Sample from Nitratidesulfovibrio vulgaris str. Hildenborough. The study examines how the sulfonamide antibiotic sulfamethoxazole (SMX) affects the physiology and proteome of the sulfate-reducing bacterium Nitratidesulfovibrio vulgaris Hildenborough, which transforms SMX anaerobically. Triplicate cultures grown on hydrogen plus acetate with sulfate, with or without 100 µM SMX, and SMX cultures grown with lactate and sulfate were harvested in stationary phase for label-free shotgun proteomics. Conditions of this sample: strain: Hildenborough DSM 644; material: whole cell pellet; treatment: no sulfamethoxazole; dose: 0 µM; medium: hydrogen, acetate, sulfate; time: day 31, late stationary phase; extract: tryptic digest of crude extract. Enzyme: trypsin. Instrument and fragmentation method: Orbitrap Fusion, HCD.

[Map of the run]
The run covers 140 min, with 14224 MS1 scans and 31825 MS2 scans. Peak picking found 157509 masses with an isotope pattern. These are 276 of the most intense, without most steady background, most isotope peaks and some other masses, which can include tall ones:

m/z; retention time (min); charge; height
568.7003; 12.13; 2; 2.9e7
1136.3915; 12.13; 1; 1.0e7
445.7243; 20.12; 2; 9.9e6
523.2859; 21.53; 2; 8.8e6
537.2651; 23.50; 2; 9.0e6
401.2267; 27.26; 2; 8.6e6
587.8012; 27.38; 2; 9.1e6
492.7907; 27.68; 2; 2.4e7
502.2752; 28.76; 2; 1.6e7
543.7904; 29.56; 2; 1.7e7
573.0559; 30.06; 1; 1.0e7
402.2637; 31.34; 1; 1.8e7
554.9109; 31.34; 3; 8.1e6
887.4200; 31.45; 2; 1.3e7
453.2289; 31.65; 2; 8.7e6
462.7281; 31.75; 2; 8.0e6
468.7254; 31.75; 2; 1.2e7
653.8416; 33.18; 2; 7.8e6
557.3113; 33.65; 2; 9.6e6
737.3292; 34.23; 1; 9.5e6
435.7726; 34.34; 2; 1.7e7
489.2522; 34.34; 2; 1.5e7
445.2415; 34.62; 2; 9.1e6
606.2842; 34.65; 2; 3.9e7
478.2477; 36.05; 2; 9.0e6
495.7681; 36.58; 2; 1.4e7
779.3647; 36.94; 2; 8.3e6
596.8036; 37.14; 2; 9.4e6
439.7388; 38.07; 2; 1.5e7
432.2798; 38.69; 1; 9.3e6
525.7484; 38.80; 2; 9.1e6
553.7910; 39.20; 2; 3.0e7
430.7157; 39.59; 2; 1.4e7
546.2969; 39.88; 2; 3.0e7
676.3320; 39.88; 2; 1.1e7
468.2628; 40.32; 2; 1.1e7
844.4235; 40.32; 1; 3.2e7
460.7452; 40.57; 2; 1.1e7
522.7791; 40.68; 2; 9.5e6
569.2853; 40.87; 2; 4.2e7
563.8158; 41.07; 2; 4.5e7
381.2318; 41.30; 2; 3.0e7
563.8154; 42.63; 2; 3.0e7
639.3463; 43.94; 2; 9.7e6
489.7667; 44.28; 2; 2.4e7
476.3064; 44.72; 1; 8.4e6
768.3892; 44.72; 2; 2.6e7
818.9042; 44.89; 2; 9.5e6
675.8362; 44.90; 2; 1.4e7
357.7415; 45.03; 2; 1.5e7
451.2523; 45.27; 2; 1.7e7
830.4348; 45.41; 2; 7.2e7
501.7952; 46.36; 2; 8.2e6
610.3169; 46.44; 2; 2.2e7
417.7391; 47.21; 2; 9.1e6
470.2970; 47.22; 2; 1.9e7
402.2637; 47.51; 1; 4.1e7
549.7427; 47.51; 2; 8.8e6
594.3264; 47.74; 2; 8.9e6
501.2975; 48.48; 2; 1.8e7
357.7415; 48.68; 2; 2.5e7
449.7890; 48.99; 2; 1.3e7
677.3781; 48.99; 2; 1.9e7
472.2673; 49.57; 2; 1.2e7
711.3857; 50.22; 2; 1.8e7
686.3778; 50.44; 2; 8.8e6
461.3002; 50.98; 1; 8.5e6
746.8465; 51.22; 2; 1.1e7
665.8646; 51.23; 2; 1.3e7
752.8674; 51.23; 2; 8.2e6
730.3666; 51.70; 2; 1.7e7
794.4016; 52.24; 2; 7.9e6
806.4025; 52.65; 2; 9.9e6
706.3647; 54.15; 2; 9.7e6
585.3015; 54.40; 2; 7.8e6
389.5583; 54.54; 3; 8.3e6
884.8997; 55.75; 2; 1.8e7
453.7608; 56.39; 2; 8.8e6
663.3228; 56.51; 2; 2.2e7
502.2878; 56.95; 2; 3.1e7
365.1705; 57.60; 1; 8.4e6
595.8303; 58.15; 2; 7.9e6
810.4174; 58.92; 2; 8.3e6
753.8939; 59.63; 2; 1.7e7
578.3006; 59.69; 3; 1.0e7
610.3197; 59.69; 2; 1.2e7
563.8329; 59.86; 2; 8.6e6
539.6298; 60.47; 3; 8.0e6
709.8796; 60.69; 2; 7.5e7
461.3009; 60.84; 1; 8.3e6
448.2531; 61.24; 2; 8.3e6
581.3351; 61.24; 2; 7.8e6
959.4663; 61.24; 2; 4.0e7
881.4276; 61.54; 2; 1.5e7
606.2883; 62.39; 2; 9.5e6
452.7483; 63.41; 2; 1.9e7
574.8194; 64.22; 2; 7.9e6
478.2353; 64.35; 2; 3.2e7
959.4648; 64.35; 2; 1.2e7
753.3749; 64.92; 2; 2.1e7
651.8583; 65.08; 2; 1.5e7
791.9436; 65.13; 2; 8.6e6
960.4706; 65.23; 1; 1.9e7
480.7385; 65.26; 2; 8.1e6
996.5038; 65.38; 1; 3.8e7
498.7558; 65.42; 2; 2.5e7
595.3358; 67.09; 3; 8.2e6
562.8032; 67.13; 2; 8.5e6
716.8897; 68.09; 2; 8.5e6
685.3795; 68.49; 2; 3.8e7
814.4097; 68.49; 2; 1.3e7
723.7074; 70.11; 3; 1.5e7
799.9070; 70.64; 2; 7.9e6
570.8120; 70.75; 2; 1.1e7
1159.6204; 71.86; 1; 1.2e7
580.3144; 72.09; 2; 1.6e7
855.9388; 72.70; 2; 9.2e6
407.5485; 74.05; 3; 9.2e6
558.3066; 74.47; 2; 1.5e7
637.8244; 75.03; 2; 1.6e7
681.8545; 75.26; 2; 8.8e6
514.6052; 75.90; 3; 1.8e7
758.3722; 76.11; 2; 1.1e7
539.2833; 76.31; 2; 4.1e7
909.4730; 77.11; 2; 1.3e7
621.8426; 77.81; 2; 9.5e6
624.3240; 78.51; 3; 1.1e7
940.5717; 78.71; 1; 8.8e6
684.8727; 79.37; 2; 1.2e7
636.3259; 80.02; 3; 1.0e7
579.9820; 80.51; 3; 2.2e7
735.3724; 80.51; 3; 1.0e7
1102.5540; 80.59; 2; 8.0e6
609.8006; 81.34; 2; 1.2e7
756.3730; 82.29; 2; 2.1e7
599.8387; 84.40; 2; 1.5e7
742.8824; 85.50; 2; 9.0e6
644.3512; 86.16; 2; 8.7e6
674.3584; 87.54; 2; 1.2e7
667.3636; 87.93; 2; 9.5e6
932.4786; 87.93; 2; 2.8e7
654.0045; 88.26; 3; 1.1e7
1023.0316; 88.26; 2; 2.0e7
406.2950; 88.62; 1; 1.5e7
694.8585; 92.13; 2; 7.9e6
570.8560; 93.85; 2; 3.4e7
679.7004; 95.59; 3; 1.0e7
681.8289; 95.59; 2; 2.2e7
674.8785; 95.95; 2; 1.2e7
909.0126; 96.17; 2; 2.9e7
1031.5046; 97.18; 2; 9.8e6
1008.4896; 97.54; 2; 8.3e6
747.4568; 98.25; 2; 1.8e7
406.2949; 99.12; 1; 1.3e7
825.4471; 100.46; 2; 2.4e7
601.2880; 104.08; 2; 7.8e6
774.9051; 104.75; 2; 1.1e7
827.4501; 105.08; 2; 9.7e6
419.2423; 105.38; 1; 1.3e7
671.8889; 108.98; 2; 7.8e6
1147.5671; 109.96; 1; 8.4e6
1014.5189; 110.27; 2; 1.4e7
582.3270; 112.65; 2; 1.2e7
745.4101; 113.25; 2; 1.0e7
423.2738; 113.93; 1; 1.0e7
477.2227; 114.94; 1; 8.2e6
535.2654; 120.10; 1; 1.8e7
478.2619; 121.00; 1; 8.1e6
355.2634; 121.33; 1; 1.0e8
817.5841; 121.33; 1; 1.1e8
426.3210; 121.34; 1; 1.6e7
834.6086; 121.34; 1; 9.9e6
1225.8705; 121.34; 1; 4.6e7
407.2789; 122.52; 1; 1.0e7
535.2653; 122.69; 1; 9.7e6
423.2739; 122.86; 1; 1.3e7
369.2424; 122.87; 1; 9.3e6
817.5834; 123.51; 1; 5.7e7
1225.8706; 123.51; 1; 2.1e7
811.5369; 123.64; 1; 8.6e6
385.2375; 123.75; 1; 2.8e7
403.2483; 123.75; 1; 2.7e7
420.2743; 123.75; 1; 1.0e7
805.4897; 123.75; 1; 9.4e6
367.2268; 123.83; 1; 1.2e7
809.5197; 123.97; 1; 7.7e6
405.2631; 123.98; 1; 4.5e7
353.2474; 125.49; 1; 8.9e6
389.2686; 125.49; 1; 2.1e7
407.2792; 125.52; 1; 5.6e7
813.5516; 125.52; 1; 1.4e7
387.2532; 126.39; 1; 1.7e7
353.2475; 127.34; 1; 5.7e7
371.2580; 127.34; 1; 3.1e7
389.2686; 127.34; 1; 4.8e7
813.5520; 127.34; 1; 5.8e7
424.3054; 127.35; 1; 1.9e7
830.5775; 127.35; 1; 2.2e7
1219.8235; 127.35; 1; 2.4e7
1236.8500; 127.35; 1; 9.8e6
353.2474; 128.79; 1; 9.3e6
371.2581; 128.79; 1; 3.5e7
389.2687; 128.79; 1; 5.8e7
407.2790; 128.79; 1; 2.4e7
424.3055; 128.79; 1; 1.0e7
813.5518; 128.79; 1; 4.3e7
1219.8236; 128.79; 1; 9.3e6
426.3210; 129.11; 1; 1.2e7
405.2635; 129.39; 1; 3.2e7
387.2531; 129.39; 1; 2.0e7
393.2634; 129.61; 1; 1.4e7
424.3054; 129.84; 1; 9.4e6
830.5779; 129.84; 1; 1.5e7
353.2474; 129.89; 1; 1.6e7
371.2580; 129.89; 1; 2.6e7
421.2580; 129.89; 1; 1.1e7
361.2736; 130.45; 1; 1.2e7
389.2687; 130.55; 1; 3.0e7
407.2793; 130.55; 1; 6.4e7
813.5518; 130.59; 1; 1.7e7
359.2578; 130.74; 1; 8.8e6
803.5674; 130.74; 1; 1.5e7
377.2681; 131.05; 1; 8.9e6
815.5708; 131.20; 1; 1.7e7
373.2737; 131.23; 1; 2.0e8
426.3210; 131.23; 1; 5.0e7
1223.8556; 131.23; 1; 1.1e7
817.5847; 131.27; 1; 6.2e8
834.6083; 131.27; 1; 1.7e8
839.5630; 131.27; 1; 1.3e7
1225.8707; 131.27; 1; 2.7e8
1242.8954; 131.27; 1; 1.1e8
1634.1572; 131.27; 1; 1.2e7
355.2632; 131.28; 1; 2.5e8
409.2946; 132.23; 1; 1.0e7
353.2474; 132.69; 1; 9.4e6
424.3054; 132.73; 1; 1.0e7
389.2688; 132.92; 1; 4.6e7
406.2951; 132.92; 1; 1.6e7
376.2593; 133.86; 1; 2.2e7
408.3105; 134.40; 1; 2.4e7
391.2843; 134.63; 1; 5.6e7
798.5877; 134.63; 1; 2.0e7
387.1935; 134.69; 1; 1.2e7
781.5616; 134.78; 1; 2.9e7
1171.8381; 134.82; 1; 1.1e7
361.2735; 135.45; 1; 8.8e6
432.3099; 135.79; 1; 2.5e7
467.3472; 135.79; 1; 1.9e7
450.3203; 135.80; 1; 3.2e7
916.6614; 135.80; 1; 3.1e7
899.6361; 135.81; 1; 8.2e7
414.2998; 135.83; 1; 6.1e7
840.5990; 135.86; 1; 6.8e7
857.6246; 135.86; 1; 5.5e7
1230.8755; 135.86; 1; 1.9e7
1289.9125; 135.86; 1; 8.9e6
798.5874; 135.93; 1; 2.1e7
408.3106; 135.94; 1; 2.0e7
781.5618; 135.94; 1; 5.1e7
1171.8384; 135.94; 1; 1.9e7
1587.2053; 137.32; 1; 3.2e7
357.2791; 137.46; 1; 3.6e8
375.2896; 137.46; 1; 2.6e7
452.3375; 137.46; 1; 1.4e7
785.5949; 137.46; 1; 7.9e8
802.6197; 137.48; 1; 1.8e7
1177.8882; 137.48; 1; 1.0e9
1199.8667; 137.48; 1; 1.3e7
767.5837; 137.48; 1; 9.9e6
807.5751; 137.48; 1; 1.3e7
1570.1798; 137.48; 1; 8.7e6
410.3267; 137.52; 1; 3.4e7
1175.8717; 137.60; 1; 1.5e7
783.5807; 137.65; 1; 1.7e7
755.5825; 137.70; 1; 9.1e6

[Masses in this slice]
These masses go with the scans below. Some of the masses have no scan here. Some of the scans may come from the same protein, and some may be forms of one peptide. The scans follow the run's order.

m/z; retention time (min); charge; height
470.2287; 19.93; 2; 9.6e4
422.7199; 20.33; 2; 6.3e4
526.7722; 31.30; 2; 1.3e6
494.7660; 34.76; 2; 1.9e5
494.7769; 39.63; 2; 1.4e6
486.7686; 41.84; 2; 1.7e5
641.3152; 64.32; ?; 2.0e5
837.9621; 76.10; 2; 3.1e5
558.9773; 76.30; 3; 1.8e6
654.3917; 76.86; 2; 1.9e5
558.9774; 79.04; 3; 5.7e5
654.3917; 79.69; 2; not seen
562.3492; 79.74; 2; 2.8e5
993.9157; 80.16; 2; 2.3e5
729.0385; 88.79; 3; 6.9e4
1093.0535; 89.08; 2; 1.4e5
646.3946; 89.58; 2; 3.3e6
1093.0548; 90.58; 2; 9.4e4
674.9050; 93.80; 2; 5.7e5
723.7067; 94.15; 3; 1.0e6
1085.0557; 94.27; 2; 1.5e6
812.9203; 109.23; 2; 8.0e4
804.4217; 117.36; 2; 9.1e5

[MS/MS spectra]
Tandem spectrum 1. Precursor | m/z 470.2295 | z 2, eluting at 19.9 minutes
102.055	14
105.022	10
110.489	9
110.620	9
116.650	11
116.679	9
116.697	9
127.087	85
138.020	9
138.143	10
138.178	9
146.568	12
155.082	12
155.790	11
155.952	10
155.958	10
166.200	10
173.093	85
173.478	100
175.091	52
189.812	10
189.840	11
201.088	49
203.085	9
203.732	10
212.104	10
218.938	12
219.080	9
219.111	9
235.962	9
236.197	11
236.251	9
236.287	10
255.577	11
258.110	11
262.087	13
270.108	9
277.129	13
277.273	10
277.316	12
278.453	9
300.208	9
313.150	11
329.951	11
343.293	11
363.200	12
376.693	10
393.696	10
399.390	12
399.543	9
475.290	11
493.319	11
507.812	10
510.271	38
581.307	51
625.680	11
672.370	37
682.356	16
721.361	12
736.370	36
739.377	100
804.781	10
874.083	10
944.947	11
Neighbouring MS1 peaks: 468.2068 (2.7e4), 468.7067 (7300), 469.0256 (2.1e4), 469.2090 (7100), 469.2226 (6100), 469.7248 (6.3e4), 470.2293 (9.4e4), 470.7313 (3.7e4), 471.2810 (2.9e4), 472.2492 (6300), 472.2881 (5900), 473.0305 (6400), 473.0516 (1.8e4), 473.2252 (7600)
Peak assignments: 363.200 = y3 +TSR | 510.271 = y4 +F | 581.307 = y5 +A | 682.356 = y6 +T | 739.377 = y7 +G | 201.088 = b2 +AE | 258.110 = b3 +G | 721.361 = y7-H2O | 173.093 = a2 | 102.055 = imm E
Rank 1: AEGTAFTSR
P(correct): 0.99

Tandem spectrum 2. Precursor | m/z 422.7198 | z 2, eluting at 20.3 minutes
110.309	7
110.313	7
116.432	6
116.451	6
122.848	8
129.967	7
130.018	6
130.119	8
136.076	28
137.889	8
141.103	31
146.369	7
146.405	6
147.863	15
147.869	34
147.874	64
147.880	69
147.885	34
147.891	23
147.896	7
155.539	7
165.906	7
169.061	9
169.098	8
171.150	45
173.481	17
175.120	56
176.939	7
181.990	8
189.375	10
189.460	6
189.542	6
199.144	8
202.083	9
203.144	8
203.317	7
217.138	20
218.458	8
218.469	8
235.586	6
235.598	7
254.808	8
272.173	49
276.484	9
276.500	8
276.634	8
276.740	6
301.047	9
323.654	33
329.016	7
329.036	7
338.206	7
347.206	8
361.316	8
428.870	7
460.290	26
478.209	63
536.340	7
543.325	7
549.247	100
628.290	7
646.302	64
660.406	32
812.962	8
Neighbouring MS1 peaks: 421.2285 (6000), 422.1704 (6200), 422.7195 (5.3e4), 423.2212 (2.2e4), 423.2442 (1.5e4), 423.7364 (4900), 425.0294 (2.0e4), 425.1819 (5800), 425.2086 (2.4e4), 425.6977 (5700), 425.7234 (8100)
Peak assignments: 175.120 = y1 +R | 478.209 = y4 +GMD | 549.247 = y5 +A | 646.302 = y6 +P | 323.654 = y6 2+ | 199.144 = b2 +VV | 628.290 = y6-H2O | 171.150 = a2
Rank 1: VVPAGMDR
P(correct): 0.60

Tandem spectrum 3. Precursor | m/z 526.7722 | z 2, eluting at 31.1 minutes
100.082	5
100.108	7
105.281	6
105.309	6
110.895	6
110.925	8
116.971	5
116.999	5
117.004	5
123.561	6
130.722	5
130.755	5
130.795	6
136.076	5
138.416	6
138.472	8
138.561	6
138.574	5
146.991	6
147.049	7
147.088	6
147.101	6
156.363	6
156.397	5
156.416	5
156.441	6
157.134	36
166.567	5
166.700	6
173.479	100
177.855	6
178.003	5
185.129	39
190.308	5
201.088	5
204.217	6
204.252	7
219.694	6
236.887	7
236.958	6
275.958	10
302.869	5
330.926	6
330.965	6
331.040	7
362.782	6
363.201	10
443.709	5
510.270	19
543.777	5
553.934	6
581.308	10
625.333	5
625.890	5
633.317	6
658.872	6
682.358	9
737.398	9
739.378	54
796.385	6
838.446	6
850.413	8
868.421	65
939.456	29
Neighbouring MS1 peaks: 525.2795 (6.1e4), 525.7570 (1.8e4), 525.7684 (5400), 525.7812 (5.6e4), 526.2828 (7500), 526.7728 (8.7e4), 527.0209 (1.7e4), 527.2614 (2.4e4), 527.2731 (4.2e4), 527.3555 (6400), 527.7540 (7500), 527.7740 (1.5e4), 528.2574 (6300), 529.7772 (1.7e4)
Compared with scan 1, this peptide measures about 113.09 Da heavier. The peaks in common include scan 1's y3, y4, y5, y6 and y7.
Peak assignments: 363.201 = y3 +TSR | 510.270 = y4 +F | 581.308 = y5 +A | 682.358 = y6 +T | 739.378 = y7 +G | 868.421 = y8 +E | 939.456 = y9 +A | 185.129 = b2 +LA | 850.413 = y8-H2O | 157.134 = a2 | 201.088 = internal AE
Rank 1: LAEGTAFTSR
P(correct): 0.99

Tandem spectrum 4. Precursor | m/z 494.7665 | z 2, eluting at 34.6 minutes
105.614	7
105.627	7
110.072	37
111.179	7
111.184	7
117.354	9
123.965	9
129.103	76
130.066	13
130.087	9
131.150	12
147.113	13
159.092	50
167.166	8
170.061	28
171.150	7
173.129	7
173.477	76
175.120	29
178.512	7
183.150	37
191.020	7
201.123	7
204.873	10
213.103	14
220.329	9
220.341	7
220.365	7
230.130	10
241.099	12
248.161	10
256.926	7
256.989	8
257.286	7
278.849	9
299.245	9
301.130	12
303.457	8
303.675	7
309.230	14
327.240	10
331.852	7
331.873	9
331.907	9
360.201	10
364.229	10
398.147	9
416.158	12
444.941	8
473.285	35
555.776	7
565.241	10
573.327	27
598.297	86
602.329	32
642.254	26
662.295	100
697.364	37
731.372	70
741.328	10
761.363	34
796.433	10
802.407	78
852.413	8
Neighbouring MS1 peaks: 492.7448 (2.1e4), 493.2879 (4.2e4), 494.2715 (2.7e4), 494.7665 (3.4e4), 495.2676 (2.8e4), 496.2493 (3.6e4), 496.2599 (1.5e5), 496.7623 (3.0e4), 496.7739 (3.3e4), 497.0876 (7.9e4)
Peak assignments: 175.120 = y1 +R | 565.241 = y5 | 662.295 = y6 +P | 761.363 = y7 +V | 327.240 = b3 +KVV | 598.297 = y6-CH4SO | 697.364 = y7-CH4SO | 796.433 = y8-CH4SO | 309.230 = b3-H2O | 299.245 = a3
Rank 1: KVVPAGM[Oxidation]DR
P(correct): 0.99
Probable co-eluting peptide: HYDPEVTK, charge 2, m/z 494.74; its peaks: 147.113 = y1 | 248.161 = y2 | 301.130 = b2 | 416.158 = b3 | 573.327 = y5 | 642.254 = b5 | 741.328 = b6

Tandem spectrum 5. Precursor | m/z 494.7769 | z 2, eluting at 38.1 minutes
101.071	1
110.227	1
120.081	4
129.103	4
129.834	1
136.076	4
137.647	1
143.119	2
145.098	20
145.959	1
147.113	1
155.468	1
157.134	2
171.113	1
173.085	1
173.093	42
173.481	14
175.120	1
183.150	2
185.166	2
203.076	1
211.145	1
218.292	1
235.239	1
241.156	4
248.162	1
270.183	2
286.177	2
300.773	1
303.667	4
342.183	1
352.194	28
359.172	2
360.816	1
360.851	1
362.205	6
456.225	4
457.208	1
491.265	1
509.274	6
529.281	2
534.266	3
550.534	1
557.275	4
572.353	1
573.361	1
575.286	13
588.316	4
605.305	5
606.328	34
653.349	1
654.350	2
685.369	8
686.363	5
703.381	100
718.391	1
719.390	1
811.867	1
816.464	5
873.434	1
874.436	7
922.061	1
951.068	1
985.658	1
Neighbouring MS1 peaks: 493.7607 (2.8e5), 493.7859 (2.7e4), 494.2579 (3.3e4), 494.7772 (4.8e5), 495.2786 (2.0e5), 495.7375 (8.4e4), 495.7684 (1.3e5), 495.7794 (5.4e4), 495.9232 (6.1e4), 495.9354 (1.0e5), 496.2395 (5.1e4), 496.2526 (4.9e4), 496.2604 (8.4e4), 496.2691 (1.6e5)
Peak assignments: 147.113 = y1 +K | 248.162 = y2 +T | 362.205 = y3 +N | 509.274 = y4 +F | 606.328 = y5 +P | 303.667 = y5 2+ | 703.381 = y6 +P | 352.194 = y6 2+ | 816.464 = y7 +I | 173.093 = b2 +TA | 286.177 = b3 +I | 129.103 = y1-H2O | 491.265 = y4-H2O | 588.316 = y5-H2O | 685.369 = y6-H2O | 145.098 = a2 | 183.150 = internal IP-CO | 211.145 = internal IP | 342.183 = internal PPF | 359.172 = internal PFN | 456.225 = internal PPFN | 557.275 = internal PPFNT | 120.081 = imm F
Rank 1: TAIPPFNTK
P(correct): 0.99

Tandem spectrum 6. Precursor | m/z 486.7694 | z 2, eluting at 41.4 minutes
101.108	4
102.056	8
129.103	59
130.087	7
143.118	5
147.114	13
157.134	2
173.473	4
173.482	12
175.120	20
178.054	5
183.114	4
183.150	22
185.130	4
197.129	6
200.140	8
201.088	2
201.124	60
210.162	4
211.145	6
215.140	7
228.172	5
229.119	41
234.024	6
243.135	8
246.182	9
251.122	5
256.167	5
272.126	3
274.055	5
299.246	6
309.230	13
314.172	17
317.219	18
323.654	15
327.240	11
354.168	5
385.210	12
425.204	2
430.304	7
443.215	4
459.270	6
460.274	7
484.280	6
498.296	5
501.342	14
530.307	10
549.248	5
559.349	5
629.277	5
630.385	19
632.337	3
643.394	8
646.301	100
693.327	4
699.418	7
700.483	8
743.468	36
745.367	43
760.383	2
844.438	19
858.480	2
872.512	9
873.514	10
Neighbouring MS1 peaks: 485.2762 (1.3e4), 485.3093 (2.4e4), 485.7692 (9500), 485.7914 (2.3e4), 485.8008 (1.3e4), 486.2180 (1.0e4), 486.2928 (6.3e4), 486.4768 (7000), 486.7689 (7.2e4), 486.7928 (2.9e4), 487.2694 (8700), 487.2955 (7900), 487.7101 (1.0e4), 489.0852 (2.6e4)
Compared with scan 4, this peptide measures about 15.99 Da lighter. Recurring here: that scan's b3 and y1. Moved by the same mass: scan 4's y5 to 549.248, y6 to 646.301, y7 to 745.367.
Peak assignments: 175.120 = y1 +R | 549.248 = y5 | 646.301 = y6 +P | 323.654 = y6 2+ | 745.367 = y7 +V | 844.438 = y8 +V | 228.172 = b2 +KV | 327.240 = b3 +V | 629.277 = y6-NH3 | 210.162 = b2-H2O | 211.145 = b2-NH3 | 309.230 = b3-H2O | 101.108 = a1 | 299.246 = a3
Rank 1: KVVPAGMDR
P(correct): 0.99

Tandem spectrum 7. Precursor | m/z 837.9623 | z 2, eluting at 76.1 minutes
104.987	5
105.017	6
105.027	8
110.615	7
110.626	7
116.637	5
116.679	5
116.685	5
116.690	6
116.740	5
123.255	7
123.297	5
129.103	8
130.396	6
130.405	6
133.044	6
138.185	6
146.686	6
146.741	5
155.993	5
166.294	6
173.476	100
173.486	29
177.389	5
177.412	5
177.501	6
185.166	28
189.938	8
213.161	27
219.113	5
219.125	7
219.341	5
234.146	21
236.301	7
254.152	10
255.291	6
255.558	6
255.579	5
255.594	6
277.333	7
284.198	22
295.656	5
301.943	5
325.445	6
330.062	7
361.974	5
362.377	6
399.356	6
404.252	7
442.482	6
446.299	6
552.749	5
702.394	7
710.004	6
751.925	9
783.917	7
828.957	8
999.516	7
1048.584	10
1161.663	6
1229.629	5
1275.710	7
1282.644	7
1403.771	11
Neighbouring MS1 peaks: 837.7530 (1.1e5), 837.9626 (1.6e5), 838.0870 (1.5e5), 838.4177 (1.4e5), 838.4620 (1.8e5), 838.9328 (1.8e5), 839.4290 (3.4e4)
Peak assignments: 234.146 = y2 +SK | 446.299 = y4 +VL | 1048.584 = y9 | 1161.663 = y10 +L | 1275.710 = y11 +N | 1403.771 = y13 +GA | 702.394 = y13 2+ | 751.925 = y14 2+ +V | 1229.629 = b12 | 129.103 = y1-H2O | 254.152 = b3-H2O | 828.957 = precursor-H2O 2+
Rank 1: ATVGANLSFRPDVLSK
P(correct): 0.90

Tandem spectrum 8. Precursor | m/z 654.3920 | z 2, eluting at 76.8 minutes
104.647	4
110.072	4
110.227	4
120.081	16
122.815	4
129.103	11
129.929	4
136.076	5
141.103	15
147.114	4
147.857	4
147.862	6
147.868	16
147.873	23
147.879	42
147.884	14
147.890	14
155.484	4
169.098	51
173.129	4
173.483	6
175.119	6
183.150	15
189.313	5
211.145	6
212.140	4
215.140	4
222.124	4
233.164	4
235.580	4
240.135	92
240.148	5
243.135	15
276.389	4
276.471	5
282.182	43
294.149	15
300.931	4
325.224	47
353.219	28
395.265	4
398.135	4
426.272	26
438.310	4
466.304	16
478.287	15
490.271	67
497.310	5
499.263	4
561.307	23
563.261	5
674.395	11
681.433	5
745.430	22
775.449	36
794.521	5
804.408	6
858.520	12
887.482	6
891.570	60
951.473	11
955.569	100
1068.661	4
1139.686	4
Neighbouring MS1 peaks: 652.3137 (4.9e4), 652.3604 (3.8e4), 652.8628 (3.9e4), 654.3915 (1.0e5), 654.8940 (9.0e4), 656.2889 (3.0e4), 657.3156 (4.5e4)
Peak assignments: 147.114 = y1 +K | 294.149 = y2 +M[Oxidation] | 490.271 = y4 +PV | 561.307 = y5 +A | 674.395 = y6 +L | 745.430 = y7 +A | 858.520 = y8 +L | 955.569 = y9 +P | 478.287 = y9 2+ | 1068.661 = y10 +L | 1139.686 = y11 +A | 169.098 = b2 +AP | 240.135 = b3 +A | 353.219 = b4 +L | 129.103 = y1-H2O | 426.272 = y4-CH4SO | 497.310 = y5-CH4SO | 681.433 = y7-CH4SO | 794.521 = y8-CH4SO | 891.570 = y9-CH4SO | 222.124 = b3-H2O | 141.103 = a2 | 212.140 = a3 | 325.224 = a4 | 183.150 = internal LP-CO | 211.145 = internal LP | 282.182 = internal PAL | 395.265 = internal ALPL | 466.304 = internal PLALA
Rank 1: APALPLALAPVM[Oxidation]K
P(correct): 0.99

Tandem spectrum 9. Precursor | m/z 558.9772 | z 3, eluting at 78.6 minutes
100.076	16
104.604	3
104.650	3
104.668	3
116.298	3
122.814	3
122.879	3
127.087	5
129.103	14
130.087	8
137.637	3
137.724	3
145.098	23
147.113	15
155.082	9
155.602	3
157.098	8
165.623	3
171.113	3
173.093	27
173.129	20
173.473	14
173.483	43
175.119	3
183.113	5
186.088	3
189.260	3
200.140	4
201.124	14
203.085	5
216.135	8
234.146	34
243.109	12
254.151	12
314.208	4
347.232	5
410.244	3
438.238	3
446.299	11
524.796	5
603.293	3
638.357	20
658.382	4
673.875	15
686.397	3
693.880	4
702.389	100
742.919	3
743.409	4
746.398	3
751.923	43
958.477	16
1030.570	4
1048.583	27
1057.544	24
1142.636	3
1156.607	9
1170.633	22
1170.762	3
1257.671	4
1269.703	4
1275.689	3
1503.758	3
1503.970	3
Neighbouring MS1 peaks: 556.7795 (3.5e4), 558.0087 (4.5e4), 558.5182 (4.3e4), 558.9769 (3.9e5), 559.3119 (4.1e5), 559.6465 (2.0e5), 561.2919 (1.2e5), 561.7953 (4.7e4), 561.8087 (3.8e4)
The same neutral mass as scan 7, in a different charge state, but 2 min later. The peaks in common include that scan's y2, y4, y9, y13 2+ and y14 2+.
Peak assignments: 147.113 = y1 +K | 234.146 = y2 +S | 347.232 = y3 +L | 446.299 = y4 +V | 658.382 = y6 +PD | 1048.583 = y9 +SFR | 524.796 = y9 2+ | 638.357 = y11 2+ +NL | 673.875 = y12 2+ +A | 702.389 = y13 2+ +G | 751.923 = y14 2+ +V | 173.093 = b2 +AT | 129.103 = y1-H2O | 130.087 = y1-NH3 | 216.135 = y2-H2O | 1030.570 = y9-H2O | 693.880 = y13-NH3 2+ | 742.919 = y14-H2O 2+ | 743.409 = y14-NH3 2+ | 155.082 = b2-H2O | 254.151 = b3-H2O | 145.098 = a2 | 157.098 = internal VG | 173.129 = internal TV-CO | 183.113 = internal TV-H2O | 186.088 = internal AN | 201.124 = internal TV | 243.109 = internal GAN
Rank 1: ATVGANLSFRPDVLSK
P(correct): 0.99

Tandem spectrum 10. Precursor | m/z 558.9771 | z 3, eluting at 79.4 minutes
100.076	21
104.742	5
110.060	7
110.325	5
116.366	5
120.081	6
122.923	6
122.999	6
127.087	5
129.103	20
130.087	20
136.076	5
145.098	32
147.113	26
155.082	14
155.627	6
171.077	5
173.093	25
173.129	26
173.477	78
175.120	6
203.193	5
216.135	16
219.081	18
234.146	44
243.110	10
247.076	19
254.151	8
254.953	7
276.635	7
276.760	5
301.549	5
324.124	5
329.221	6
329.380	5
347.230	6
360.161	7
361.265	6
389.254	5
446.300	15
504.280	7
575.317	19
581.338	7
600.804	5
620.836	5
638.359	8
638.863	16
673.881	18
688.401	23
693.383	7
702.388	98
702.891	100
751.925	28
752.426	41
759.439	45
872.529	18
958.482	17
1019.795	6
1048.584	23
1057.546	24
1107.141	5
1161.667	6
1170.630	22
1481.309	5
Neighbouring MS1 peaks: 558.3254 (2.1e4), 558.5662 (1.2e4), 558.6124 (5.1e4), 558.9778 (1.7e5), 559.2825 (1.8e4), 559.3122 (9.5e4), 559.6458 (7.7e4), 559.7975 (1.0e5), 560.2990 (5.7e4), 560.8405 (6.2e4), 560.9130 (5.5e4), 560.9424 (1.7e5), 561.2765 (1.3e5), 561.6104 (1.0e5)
Same precursor as scan 9. Shared peaks include scan 9's y2, y3, y4, y9, y11 2+, y12 2+, y13 2+ and y14 2+.
Peak assignments: 147.113 = y1 +K | 234.146 = y2 +S | 347.230 = y3 +L | 446.300 = y4 +V | 1048.584 = y9 | 1161.667 = y10 +L | 581.338 = y10 2+ | 638.359 = y11 2+ +N | 673.881 = y12 2+ +A | 702.388 = y13 2+ +G | 751.925 = y14 2+ +V | 173.093 = b2 +AT | 129.103 = y1-H2O | 130.087 = y1-NH3 | 216.135 = y2-H2O | 329.221 = y3-H2O | 693.383 = y13-H2O 2+ | 155.082 = b2-H2O | 254.151 = b3-H2O | 145.098 = a2 | 243.110 = internal GAN | 120.081 = imm F | 702.891 = y13 2+ iso1 | 752.426 = y14 2+ iso1
Rank 1: ATVGANLSFRPDVLSK
P(correct): 0.99

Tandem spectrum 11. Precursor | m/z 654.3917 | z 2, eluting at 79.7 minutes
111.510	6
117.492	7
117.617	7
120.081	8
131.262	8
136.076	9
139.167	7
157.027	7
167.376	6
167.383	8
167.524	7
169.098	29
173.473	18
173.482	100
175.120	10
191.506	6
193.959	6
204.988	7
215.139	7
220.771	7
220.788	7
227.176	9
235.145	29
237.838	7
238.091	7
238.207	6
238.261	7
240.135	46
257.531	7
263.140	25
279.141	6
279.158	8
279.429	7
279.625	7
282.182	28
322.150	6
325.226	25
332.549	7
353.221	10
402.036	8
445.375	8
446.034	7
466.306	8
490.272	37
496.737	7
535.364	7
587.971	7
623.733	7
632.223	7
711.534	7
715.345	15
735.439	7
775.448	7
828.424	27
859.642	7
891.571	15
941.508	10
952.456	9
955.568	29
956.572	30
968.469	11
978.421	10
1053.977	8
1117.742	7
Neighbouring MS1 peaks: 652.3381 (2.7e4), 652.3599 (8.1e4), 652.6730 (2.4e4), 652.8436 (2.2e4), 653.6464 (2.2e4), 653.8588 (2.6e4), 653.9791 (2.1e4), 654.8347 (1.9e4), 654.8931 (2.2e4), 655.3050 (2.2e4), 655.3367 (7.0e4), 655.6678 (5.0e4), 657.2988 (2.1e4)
Same precursor as scan 8, but 3 min later. Recurring here: that scan's b2, b3, b4, y4 and y9.
Peak assignments: 490.272 = y4 | 955.568 = y9 | 169.098 = b2 +AP | 240.135 = b3 +A | 353.221 = b4 +L | 891.571 = y9-CH4SO | 325.226 = a4 | 956.572 = y9 iso1
Rank 1: APALPLALAPVM[Oxidation]K
P(correct): 0.90

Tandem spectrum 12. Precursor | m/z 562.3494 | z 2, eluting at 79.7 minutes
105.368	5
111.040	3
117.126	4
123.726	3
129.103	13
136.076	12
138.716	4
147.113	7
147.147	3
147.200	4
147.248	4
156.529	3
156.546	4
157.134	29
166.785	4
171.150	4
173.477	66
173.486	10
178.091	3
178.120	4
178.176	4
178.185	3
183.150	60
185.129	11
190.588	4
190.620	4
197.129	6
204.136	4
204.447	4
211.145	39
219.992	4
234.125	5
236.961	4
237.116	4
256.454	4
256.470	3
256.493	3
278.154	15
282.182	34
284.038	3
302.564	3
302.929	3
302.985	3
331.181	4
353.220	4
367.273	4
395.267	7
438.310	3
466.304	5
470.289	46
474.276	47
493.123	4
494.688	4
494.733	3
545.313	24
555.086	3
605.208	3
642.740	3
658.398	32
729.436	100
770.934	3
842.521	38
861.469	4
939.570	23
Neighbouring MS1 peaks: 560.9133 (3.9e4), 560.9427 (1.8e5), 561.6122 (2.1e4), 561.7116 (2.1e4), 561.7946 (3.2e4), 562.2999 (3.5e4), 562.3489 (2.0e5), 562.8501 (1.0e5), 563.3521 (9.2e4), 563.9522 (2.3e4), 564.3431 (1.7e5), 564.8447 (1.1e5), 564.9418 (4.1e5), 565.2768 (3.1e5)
Peak assignments: 147.113 = y1 +K | 278.154 = y2 +M | 474.276 = y4 +PV | 545.313 = y5 +A | 658.398 = y6 +L | 729.436 = y7 +A | 842.521 = y8 +L | 939.570 = y9 +P | 470.289 = y9 2+ | 185.129 = b2 +AL | 282.182 = b3 +P | 395.267 = b4 +L | 466.304 = b5 +A | 129.103 = y1-H2O | 157.134 = a2 | 367.273 = a4 | 438.310 = a5 | 183.150 = internal LP-CO | 197.129 = internal PV | 211.145 = internal LP | 353.220 = internal ALAP
Rank 1: ALPLALAPVMK
P(correct): 0.99

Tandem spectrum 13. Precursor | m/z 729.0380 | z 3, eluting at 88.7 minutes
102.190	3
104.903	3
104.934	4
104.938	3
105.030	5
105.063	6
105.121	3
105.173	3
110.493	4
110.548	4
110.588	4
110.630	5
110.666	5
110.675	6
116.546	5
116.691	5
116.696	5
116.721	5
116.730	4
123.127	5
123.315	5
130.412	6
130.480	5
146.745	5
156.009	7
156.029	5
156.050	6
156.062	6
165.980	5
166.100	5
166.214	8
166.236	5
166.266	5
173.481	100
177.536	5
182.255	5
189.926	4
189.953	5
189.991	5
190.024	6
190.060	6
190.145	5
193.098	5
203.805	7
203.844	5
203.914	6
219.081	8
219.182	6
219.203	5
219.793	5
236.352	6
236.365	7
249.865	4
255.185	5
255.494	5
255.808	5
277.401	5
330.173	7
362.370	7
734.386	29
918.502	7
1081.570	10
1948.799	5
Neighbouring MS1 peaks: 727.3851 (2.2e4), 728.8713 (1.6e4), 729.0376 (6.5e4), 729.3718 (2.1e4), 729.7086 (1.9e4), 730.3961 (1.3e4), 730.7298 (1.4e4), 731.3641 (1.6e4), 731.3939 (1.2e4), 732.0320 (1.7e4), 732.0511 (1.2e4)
Peak assignments: 734.386 = y7 | 918.502 = y9 +AL | 1081.570 = y10 +Y | 219.081 = b2 +AM[Oxidation]
Rank 1: AM[Oxidation]LVYEANPVYALPQGSAFK
P(correct): 0.60

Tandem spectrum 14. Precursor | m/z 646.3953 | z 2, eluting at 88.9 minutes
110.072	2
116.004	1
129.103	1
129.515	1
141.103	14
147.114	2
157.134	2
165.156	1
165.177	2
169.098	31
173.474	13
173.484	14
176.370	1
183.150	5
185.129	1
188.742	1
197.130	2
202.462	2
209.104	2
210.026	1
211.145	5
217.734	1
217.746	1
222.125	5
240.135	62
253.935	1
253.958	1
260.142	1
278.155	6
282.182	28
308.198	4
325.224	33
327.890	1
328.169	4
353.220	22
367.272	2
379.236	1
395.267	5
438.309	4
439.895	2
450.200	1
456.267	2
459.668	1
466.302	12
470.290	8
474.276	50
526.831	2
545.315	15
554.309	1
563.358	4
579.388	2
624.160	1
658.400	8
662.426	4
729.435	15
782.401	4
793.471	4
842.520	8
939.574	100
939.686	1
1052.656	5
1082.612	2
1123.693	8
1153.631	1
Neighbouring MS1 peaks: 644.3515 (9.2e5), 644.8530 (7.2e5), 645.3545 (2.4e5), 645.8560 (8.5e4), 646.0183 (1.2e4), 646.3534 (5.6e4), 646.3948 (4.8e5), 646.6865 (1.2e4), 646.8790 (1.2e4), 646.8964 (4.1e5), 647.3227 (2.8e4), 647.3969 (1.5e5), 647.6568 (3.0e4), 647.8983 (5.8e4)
Compared with scan 11, the neutral mass is about 15.99 Da lighter. Recurring here: that scan's b2, b3 and b4. Shifted by that mass: scan 11's y4 to 474.276, y9 to 939.574.
Peak assignments: 147.114 = y1 +K | 278.155 = y2 +M | 474.276 = y4 +PV | 545.315 = y5 +A | 658.400 = y6 +L | 729.435 = y7 +A | 842.520 = y8 +L | 939.574 = y9 +P | 470.290 = y9 2+ | 1052.656 = y10 +L | 526.831 = y10 2+ | 1123.693 = y11 +A | 169.098 = b2 +AP | 240.135 = b3 +A | 353.220 = b4 +L | 563.358 = b6 +PL | 129.103 = y1-H2O | 260.142 = y2-H2O | 456.267 = y4-H2O | 222.125 = b3-H2O | 141.103 = a2 | 325.224 = a4 | 157.134 = internal AL-CO | 183.150 = internal LP-CO | 185.129 = internal AL | 197.130 = internal PV | 211.145 = internal LP | 282.182 = internal PAL | 328.169 = internal PVM | 379.236 = internal PALP | 395.267 = internal ALPL | 466.302 = internal PLALA
Rank 1: APALPLALAPVMK
P(correct): 0.99

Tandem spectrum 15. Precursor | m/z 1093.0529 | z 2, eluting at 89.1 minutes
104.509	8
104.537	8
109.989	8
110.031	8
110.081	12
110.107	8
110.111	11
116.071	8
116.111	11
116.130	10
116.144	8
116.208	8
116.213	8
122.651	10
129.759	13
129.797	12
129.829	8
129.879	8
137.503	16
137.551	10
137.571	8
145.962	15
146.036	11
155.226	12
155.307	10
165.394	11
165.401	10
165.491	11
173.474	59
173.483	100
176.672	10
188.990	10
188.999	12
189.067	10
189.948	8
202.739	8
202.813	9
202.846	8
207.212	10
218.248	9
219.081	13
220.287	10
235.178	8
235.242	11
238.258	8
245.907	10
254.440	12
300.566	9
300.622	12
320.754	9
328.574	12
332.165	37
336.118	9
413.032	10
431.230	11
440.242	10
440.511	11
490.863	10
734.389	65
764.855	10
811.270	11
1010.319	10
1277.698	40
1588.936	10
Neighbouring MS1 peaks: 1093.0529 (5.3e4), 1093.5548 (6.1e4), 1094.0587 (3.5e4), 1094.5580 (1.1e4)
Peak assignments: 734.389 = y7 | 1277.698 = y12 | 219.081 = b2 +AM[Oxidation] | 332.165 = b3 +L | 431.230 = b4 +V
Rank 1: AM[Oxidation]LVYEANPVYALPQGSAFK
P(correct): 0.90

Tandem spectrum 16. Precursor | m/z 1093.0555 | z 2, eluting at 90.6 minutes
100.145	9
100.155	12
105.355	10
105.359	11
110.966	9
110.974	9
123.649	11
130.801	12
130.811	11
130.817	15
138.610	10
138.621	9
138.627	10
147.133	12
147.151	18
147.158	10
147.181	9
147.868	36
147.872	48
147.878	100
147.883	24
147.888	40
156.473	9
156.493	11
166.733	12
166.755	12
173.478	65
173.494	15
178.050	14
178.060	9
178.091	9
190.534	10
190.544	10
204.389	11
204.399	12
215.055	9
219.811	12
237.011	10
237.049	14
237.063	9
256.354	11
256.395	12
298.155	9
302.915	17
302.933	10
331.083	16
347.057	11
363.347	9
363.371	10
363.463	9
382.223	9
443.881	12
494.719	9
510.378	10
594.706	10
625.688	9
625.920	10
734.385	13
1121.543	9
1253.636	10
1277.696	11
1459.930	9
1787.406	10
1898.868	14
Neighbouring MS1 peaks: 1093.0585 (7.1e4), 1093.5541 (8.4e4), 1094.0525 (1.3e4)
Peak assignments: 734.385 = y7 | 1277.696 = y12
Rank 1: AM[Oxidation]LVYEANPVYALPQGSAFK
P(correct): 0.60

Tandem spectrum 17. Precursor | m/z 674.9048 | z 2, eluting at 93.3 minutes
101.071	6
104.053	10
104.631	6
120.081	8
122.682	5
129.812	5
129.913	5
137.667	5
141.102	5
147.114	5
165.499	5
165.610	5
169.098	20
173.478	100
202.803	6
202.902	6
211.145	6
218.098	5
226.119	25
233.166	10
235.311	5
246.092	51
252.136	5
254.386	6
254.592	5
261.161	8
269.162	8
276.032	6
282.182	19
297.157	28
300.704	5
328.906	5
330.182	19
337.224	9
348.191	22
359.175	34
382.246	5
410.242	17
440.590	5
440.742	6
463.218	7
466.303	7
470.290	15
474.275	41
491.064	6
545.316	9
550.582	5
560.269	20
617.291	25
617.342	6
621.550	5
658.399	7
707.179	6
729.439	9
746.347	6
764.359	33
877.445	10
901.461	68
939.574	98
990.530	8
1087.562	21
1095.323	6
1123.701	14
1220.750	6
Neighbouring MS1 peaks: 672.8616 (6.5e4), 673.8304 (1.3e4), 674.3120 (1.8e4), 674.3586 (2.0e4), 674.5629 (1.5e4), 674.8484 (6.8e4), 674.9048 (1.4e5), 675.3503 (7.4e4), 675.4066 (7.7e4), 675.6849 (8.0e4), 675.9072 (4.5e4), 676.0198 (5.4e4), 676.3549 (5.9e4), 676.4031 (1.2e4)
Compared with scan 14, the neutral mass is about 57.02 Da heavier. The peaks in common include that scan's y1, y4, y5, y6, y7, y9, y9 2+ and y11. Shifted by that mass: that scan's b2 to 226.119, b3 to 297.157, b4 to 410.242.
Peak assignments: 147.114 = y1 +K | 474.275 = y4 +PVM | 545.316 = y5 +A | 658.399 = y6 +L | 729.439 = y7 +A | 939.574 = y9 +PL | 470.290 = y9 2+ | 1123.701 = y11 +AL | 1220.750 = y12 +P | 226.119 = b2 +[Carbamidomethyl]-AP | 297.157 = b3 +A | 410.242 = b4 +L | 101.071 = a1 | 269.162 = a3 | 382.246 = a4 | 282.182 = internal PAL | 466.303 = internal PLALA | 104.053 = imm M
Rank 1: [Carbamidomethyl]-APALPLALAPVMK
P(correct): 0.85

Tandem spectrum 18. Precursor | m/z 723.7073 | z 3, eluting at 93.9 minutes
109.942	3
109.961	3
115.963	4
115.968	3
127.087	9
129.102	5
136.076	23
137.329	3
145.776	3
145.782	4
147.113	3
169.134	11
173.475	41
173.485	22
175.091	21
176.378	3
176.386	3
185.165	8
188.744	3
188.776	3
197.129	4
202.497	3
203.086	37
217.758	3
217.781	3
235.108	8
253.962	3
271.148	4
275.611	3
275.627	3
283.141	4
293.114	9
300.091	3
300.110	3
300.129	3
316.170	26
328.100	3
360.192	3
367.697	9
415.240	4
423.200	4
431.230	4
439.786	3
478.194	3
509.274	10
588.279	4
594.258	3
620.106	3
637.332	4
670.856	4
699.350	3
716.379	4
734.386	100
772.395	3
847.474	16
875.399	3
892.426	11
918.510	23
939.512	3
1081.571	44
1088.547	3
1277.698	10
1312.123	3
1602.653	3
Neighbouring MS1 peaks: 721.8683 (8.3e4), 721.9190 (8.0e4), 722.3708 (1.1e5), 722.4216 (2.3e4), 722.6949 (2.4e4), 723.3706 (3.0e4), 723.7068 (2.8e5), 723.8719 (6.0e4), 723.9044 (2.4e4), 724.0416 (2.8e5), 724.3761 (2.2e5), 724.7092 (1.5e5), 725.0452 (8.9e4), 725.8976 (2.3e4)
Against scan 15, the neutral mass is about 15.99 Da lighter. Recurring here: scan 15's y7 and y12. Shifted by that mass: scan 15's b2 to 203.086, b3 to 316.170, b4 to 415.240.
Peak assignments: 147.113 = y1 +K | 509.274 = y5 | 637.332 = y6 +Q | 734.386 = y7 +P | 367.697 = y7 2+ | 847.474 = y8 +L | 918.510 = y9 +A | 1081.571 = y10 +Y | 1277.698 = y12 +PV | 203.086 = b2 +AM | 316.170 = b3 +L | 415.240 = b4 +V | 892.426 = b8 | 1088.547 = b10 +PV | 129.102 = y1-H2O | 716.379 = y7-H2O | 875.399 = b8-NH3 | 175.091 = a2 | 169.134 = internal PV-CO | 197.129 = internal PV | 235.108 = internal YA | 283.141 = internal ANP | 293.114 = internal YE | 360.192 = internal PVY | 431.230 = internal PVYA | 478.194 = internal YEAN | 588.279 = internal PQGSAF | 136.076 = imm Y
Rank 1: AMLVYEANPVYALPQGSAFK
P(correct): 0.99

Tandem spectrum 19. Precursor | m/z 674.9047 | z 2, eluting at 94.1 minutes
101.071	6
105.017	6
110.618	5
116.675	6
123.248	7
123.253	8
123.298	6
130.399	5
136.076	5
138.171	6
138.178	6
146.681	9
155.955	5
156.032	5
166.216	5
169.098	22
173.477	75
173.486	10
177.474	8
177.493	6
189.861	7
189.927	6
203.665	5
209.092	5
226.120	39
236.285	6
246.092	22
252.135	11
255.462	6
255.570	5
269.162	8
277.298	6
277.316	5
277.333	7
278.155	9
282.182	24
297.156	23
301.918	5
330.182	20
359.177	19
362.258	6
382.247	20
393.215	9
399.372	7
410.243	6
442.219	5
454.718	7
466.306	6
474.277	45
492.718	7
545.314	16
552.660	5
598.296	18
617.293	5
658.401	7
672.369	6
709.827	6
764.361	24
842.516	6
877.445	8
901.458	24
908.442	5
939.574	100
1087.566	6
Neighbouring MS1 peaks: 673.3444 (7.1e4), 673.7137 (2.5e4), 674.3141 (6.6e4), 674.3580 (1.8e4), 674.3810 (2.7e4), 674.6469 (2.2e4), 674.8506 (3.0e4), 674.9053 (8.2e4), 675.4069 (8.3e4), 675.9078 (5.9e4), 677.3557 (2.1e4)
Same precursor as scan 17. The peaks in common include scan 17's b2, b3, b4, y4, y5, y6 and y9.
Peak assignments: 278.155 = y2 +MK | 474.277 = y4 +PV | 545.314 = y5 +A | 658.401 = y6 +L | 842.516 = y8 +LA | 939.574 = y9 +P | 226.120 = b2 +[Carbamidomethyl]-AP | 297.156 = b3 +A | 410.243 = b4 +L | 101.071 = a1 | 269.162 = a3 | 382.247 = a4 | 282.182 = internal PAL | 466.306 = internal PLALA
Rank 1: [Carbamidomethyl]-APALPLALAPVMK
P(correct): 0.60

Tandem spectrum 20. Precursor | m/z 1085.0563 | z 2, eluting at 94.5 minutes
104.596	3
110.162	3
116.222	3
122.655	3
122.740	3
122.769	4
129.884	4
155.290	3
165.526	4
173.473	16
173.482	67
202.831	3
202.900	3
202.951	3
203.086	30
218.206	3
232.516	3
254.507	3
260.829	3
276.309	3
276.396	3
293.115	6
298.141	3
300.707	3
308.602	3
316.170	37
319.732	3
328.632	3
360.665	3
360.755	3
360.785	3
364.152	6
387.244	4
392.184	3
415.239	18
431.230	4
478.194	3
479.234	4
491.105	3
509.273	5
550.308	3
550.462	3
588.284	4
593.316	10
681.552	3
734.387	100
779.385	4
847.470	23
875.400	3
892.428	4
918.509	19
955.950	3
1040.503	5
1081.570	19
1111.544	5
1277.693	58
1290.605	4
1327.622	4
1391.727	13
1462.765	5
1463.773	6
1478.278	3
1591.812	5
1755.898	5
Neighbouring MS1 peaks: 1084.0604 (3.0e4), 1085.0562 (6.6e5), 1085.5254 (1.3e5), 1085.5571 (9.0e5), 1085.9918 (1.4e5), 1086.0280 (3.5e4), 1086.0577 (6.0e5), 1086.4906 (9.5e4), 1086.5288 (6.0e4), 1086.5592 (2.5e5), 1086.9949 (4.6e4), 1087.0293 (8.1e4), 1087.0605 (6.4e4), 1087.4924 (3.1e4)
Same neutral mass as scan 18, in a different charge state. Shared peaks include scan 18's b4, b8, y5, y7, y8, y9, y10 and y12.
Peak assignments: 509.273 = y5 | 734.387 = y7 +PQ | 847.470 = y8 +L | 918.509 = y9 +A | 1081.570 = y10 +Y | 1277.693 = y12 +PV | 1391.727 = y13 +N | 1462.765 = y14 +A | 1591.812 = y15 +E | 203.086 = b2 +AM | 316.170 = b3 +L | 415.239 = b4 +V | 892.428 = b8 | 875.400 = b8-NH3 | 387.244 = a4 | 293.115 = internal YE | 364.152 = internal YEA | 392.184 = internal VYE | 431.230 = internal PVYA | 478.194 = internal YEAN | 588.284 = internal PQGSAF | 1463.773 = y14 iso1
Rank 1: AMLVYEANPVYALPQGSAFK
P(correct): 0.99

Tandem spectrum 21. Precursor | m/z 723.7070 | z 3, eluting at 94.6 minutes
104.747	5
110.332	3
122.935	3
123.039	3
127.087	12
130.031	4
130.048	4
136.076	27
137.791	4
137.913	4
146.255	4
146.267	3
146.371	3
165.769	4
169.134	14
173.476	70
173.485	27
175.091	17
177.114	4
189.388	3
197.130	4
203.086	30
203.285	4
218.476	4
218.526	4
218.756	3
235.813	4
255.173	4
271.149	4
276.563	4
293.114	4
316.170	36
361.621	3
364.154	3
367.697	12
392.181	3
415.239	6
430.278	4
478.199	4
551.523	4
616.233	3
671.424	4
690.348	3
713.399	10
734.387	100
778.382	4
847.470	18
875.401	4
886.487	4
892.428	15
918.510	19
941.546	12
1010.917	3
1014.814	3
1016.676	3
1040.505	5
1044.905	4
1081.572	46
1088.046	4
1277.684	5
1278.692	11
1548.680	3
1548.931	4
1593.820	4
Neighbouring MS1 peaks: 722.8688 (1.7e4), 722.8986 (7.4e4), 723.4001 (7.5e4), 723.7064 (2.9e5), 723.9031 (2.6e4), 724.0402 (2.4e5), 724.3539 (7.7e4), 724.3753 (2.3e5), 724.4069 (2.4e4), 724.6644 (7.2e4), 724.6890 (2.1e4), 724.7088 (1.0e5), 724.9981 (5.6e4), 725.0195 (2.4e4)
The same precursor as scan 18. Shared peaks include scan 18's b4, b8, y7, y7 2+, y8, y9, y10 and y12.
Peak assignments: 734.387 = y7 | 367.697 = y7 2+ | 847.470 = y8 +L | 918.510 = y9 +A | 1081.572 = y10 +Y | 1277.684 = y12 +PV | 203.086 = b2 +AM | 316.170 = b3 +L | 415.239 = b4 +V | 778.382 = b7 +YEA | 892.428 = b8 +N | 875.401 = b8-NH3 | 175.091 = a2 | 169.134 = internal PV-CO | 197.130 = internal PV | 293.114 = internal YE | 364.154 = internal YEA | 392.181 = internal VYE | 478.199 = internal YEAN | 136.076 = imm Y
Rank 1: AMLVYEANPVYALPQGSAFK
P(correct): 0.90

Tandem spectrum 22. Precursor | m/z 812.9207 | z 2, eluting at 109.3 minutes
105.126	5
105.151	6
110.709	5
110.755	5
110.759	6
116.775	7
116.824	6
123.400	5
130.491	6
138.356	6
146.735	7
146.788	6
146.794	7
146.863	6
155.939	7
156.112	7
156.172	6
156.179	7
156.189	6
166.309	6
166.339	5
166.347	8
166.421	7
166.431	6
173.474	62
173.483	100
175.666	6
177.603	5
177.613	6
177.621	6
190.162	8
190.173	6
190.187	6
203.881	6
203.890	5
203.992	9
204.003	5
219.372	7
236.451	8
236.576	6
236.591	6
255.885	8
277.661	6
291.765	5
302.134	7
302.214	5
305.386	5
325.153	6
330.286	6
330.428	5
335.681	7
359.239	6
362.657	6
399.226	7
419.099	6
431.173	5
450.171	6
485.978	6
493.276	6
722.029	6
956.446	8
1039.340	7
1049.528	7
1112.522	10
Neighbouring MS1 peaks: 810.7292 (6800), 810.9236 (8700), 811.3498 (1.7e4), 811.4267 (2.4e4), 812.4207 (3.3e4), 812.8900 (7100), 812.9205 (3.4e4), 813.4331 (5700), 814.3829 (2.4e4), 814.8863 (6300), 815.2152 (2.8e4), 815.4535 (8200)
Peak assignments: 956.446 = y8 | 1112.522 = y10 +GV | 399.226 = b4
Rank 1: LGLDLGVASFEDM[Oxidation]LK isolated at M+1
P(correct): 0.55

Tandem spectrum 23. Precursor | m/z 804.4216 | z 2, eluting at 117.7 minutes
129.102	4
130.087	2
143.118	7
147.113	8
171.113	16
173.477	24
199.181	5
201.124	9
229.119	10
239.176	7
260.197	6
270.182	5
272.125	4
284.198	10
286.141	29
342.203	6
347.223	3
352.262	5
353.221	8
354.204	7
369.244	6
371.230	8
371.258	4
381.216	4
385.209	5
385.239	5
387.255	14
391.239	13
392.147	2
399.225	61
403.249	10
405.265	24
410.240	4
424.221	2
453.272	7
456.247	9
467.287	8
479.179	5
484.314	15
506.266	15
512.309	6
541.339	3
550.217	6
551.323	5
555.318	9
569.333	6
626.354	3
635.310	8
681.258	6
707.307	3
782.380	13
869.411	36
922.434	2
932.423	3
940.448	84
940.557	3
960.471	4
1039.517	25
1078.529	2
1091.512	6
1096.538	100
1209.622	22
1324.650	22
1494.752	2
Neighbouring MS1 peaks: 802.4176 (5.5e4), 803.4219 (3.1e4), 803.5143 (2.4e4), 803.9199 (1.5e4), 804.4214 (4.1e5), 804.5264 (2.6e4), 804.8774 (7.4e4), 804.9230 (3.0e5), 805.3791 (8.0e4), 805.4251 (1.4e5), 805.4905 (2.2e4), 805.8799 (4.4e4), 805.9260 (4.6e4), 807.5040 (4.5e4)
Peak assignments: 147.113 = y1 +K | 260.197 = y2 +L | 391.239 = y3 +M | 506.266 = y4 +D | 635.310 = y5 +E | 782.380 = y6 +F | 869.411 = y7 +S | 940.448 = y8 +A | 1039.517 = y9 +V | 1096.538 = y10 +G | 1209.622 = y11 +L | 1324.650 = y12 +D | 1494.752 = y14 +GL | 171.113 = b2 +LG | 284.198 = b3 +L | 399.225 = b4 +D | 512.309 = b5 +L | 569.333 = b6 +G | 129.102 = y1-H2O | 130.087 = y1-NH3 | 922.434 = y8-H2O | 1078.529 = y10-H2O | 381.216 = b4-H2O | 551.323 = b6-H2O | 143.118 = a2 | 371.230 = a4 | 484.314 = a5 | 541.339 = a6 | 201.124 = internal LD-CO | 229.119 = internal LD | 270.182 = internal LGV | 286.141 = internal GLD | 342.203 = internal LDL | 385.209 = internal DLGV | 392.147 = internal FED | 479.179 = internal SFED
Rank 1: LGLDLGVASFEDMLK
P(correct): 0.99

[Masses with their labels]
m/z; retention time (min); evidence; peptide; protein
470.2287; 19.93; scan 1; AEGTAFTSR; qrcB
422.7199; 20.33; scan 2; VVPAGMDR (uncertain); qrcB, if the peptide is right
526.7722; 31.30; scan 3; LAEGTAFTSR; qrcB
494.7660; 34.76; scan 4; KVVPAGM[Oxidation]DR; qrcB
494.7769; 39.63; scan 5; TAIPPFNTK; qrcB
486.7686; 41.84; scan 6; KVVPAGMDR; qrcB
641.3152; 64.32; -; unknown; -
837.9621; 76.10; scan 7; ATVGANLSFRPDVLSK; qrcB
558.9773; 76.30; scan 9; ATVGANLSFRPDVLSK; qrcB
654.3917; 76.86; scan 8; APALPLALAPVM[Oxidation]K; qrcB
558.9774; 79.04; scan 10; ATVGANLSFRPDVLSK; qrcB
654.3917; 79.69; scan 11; APALPLALAPVM[Oxidation]K; qrcB
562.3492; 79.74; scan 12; ALPLALAPVMK; qrcB
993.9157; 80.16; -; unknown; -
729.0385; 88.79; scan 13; AM[Oxidation]LVYEANPVYALPQGSAFK (uncertain); qrcB, if the peptide is right
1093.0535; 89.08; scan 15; AM[Oxidation]LVYEANPVYALPQGSAFK; qrcB
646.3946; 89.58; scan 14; APALPLALAPVMK; qrcB
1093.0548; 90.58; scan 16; AM[Oxidation]LVYEANPVYALPQGSAFK (uncertain); qrcB, if the peptide is right
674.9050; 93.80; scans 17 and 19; [Carbamidomethyl]-APALPLALAPVMK; qrcB
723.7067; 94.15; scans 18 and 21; AMLVYEANPVYALPQGSAFK; qrcB
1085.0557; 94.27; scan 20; AMLVYEANPVYALPQGSAFK; qrcB
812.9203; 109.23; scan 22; LGLDLGVASFEDM[Oxidation]LK isolated at M+1 (uncertain); qrcB, if the peptide is right
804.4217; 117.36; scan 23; LGLDLGVASFEDMLK; qrcB

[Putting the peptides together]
- Scans 1, 3, 4, 5, 6, 7, 8, 9, 10, 11, 12, 14, 15, 17, 18, 20, 21 and 23: 9 peptides of Menaquinone reductase, molybdopterin-binding-like subunit (qrcB, Q72E84). These scans cover residues 371-379, 404-423, 500-514, 527-552, 558-570 and 578-586 of its 691 residues. Scans 2, 13, 16, 19 and 22 may belong here too.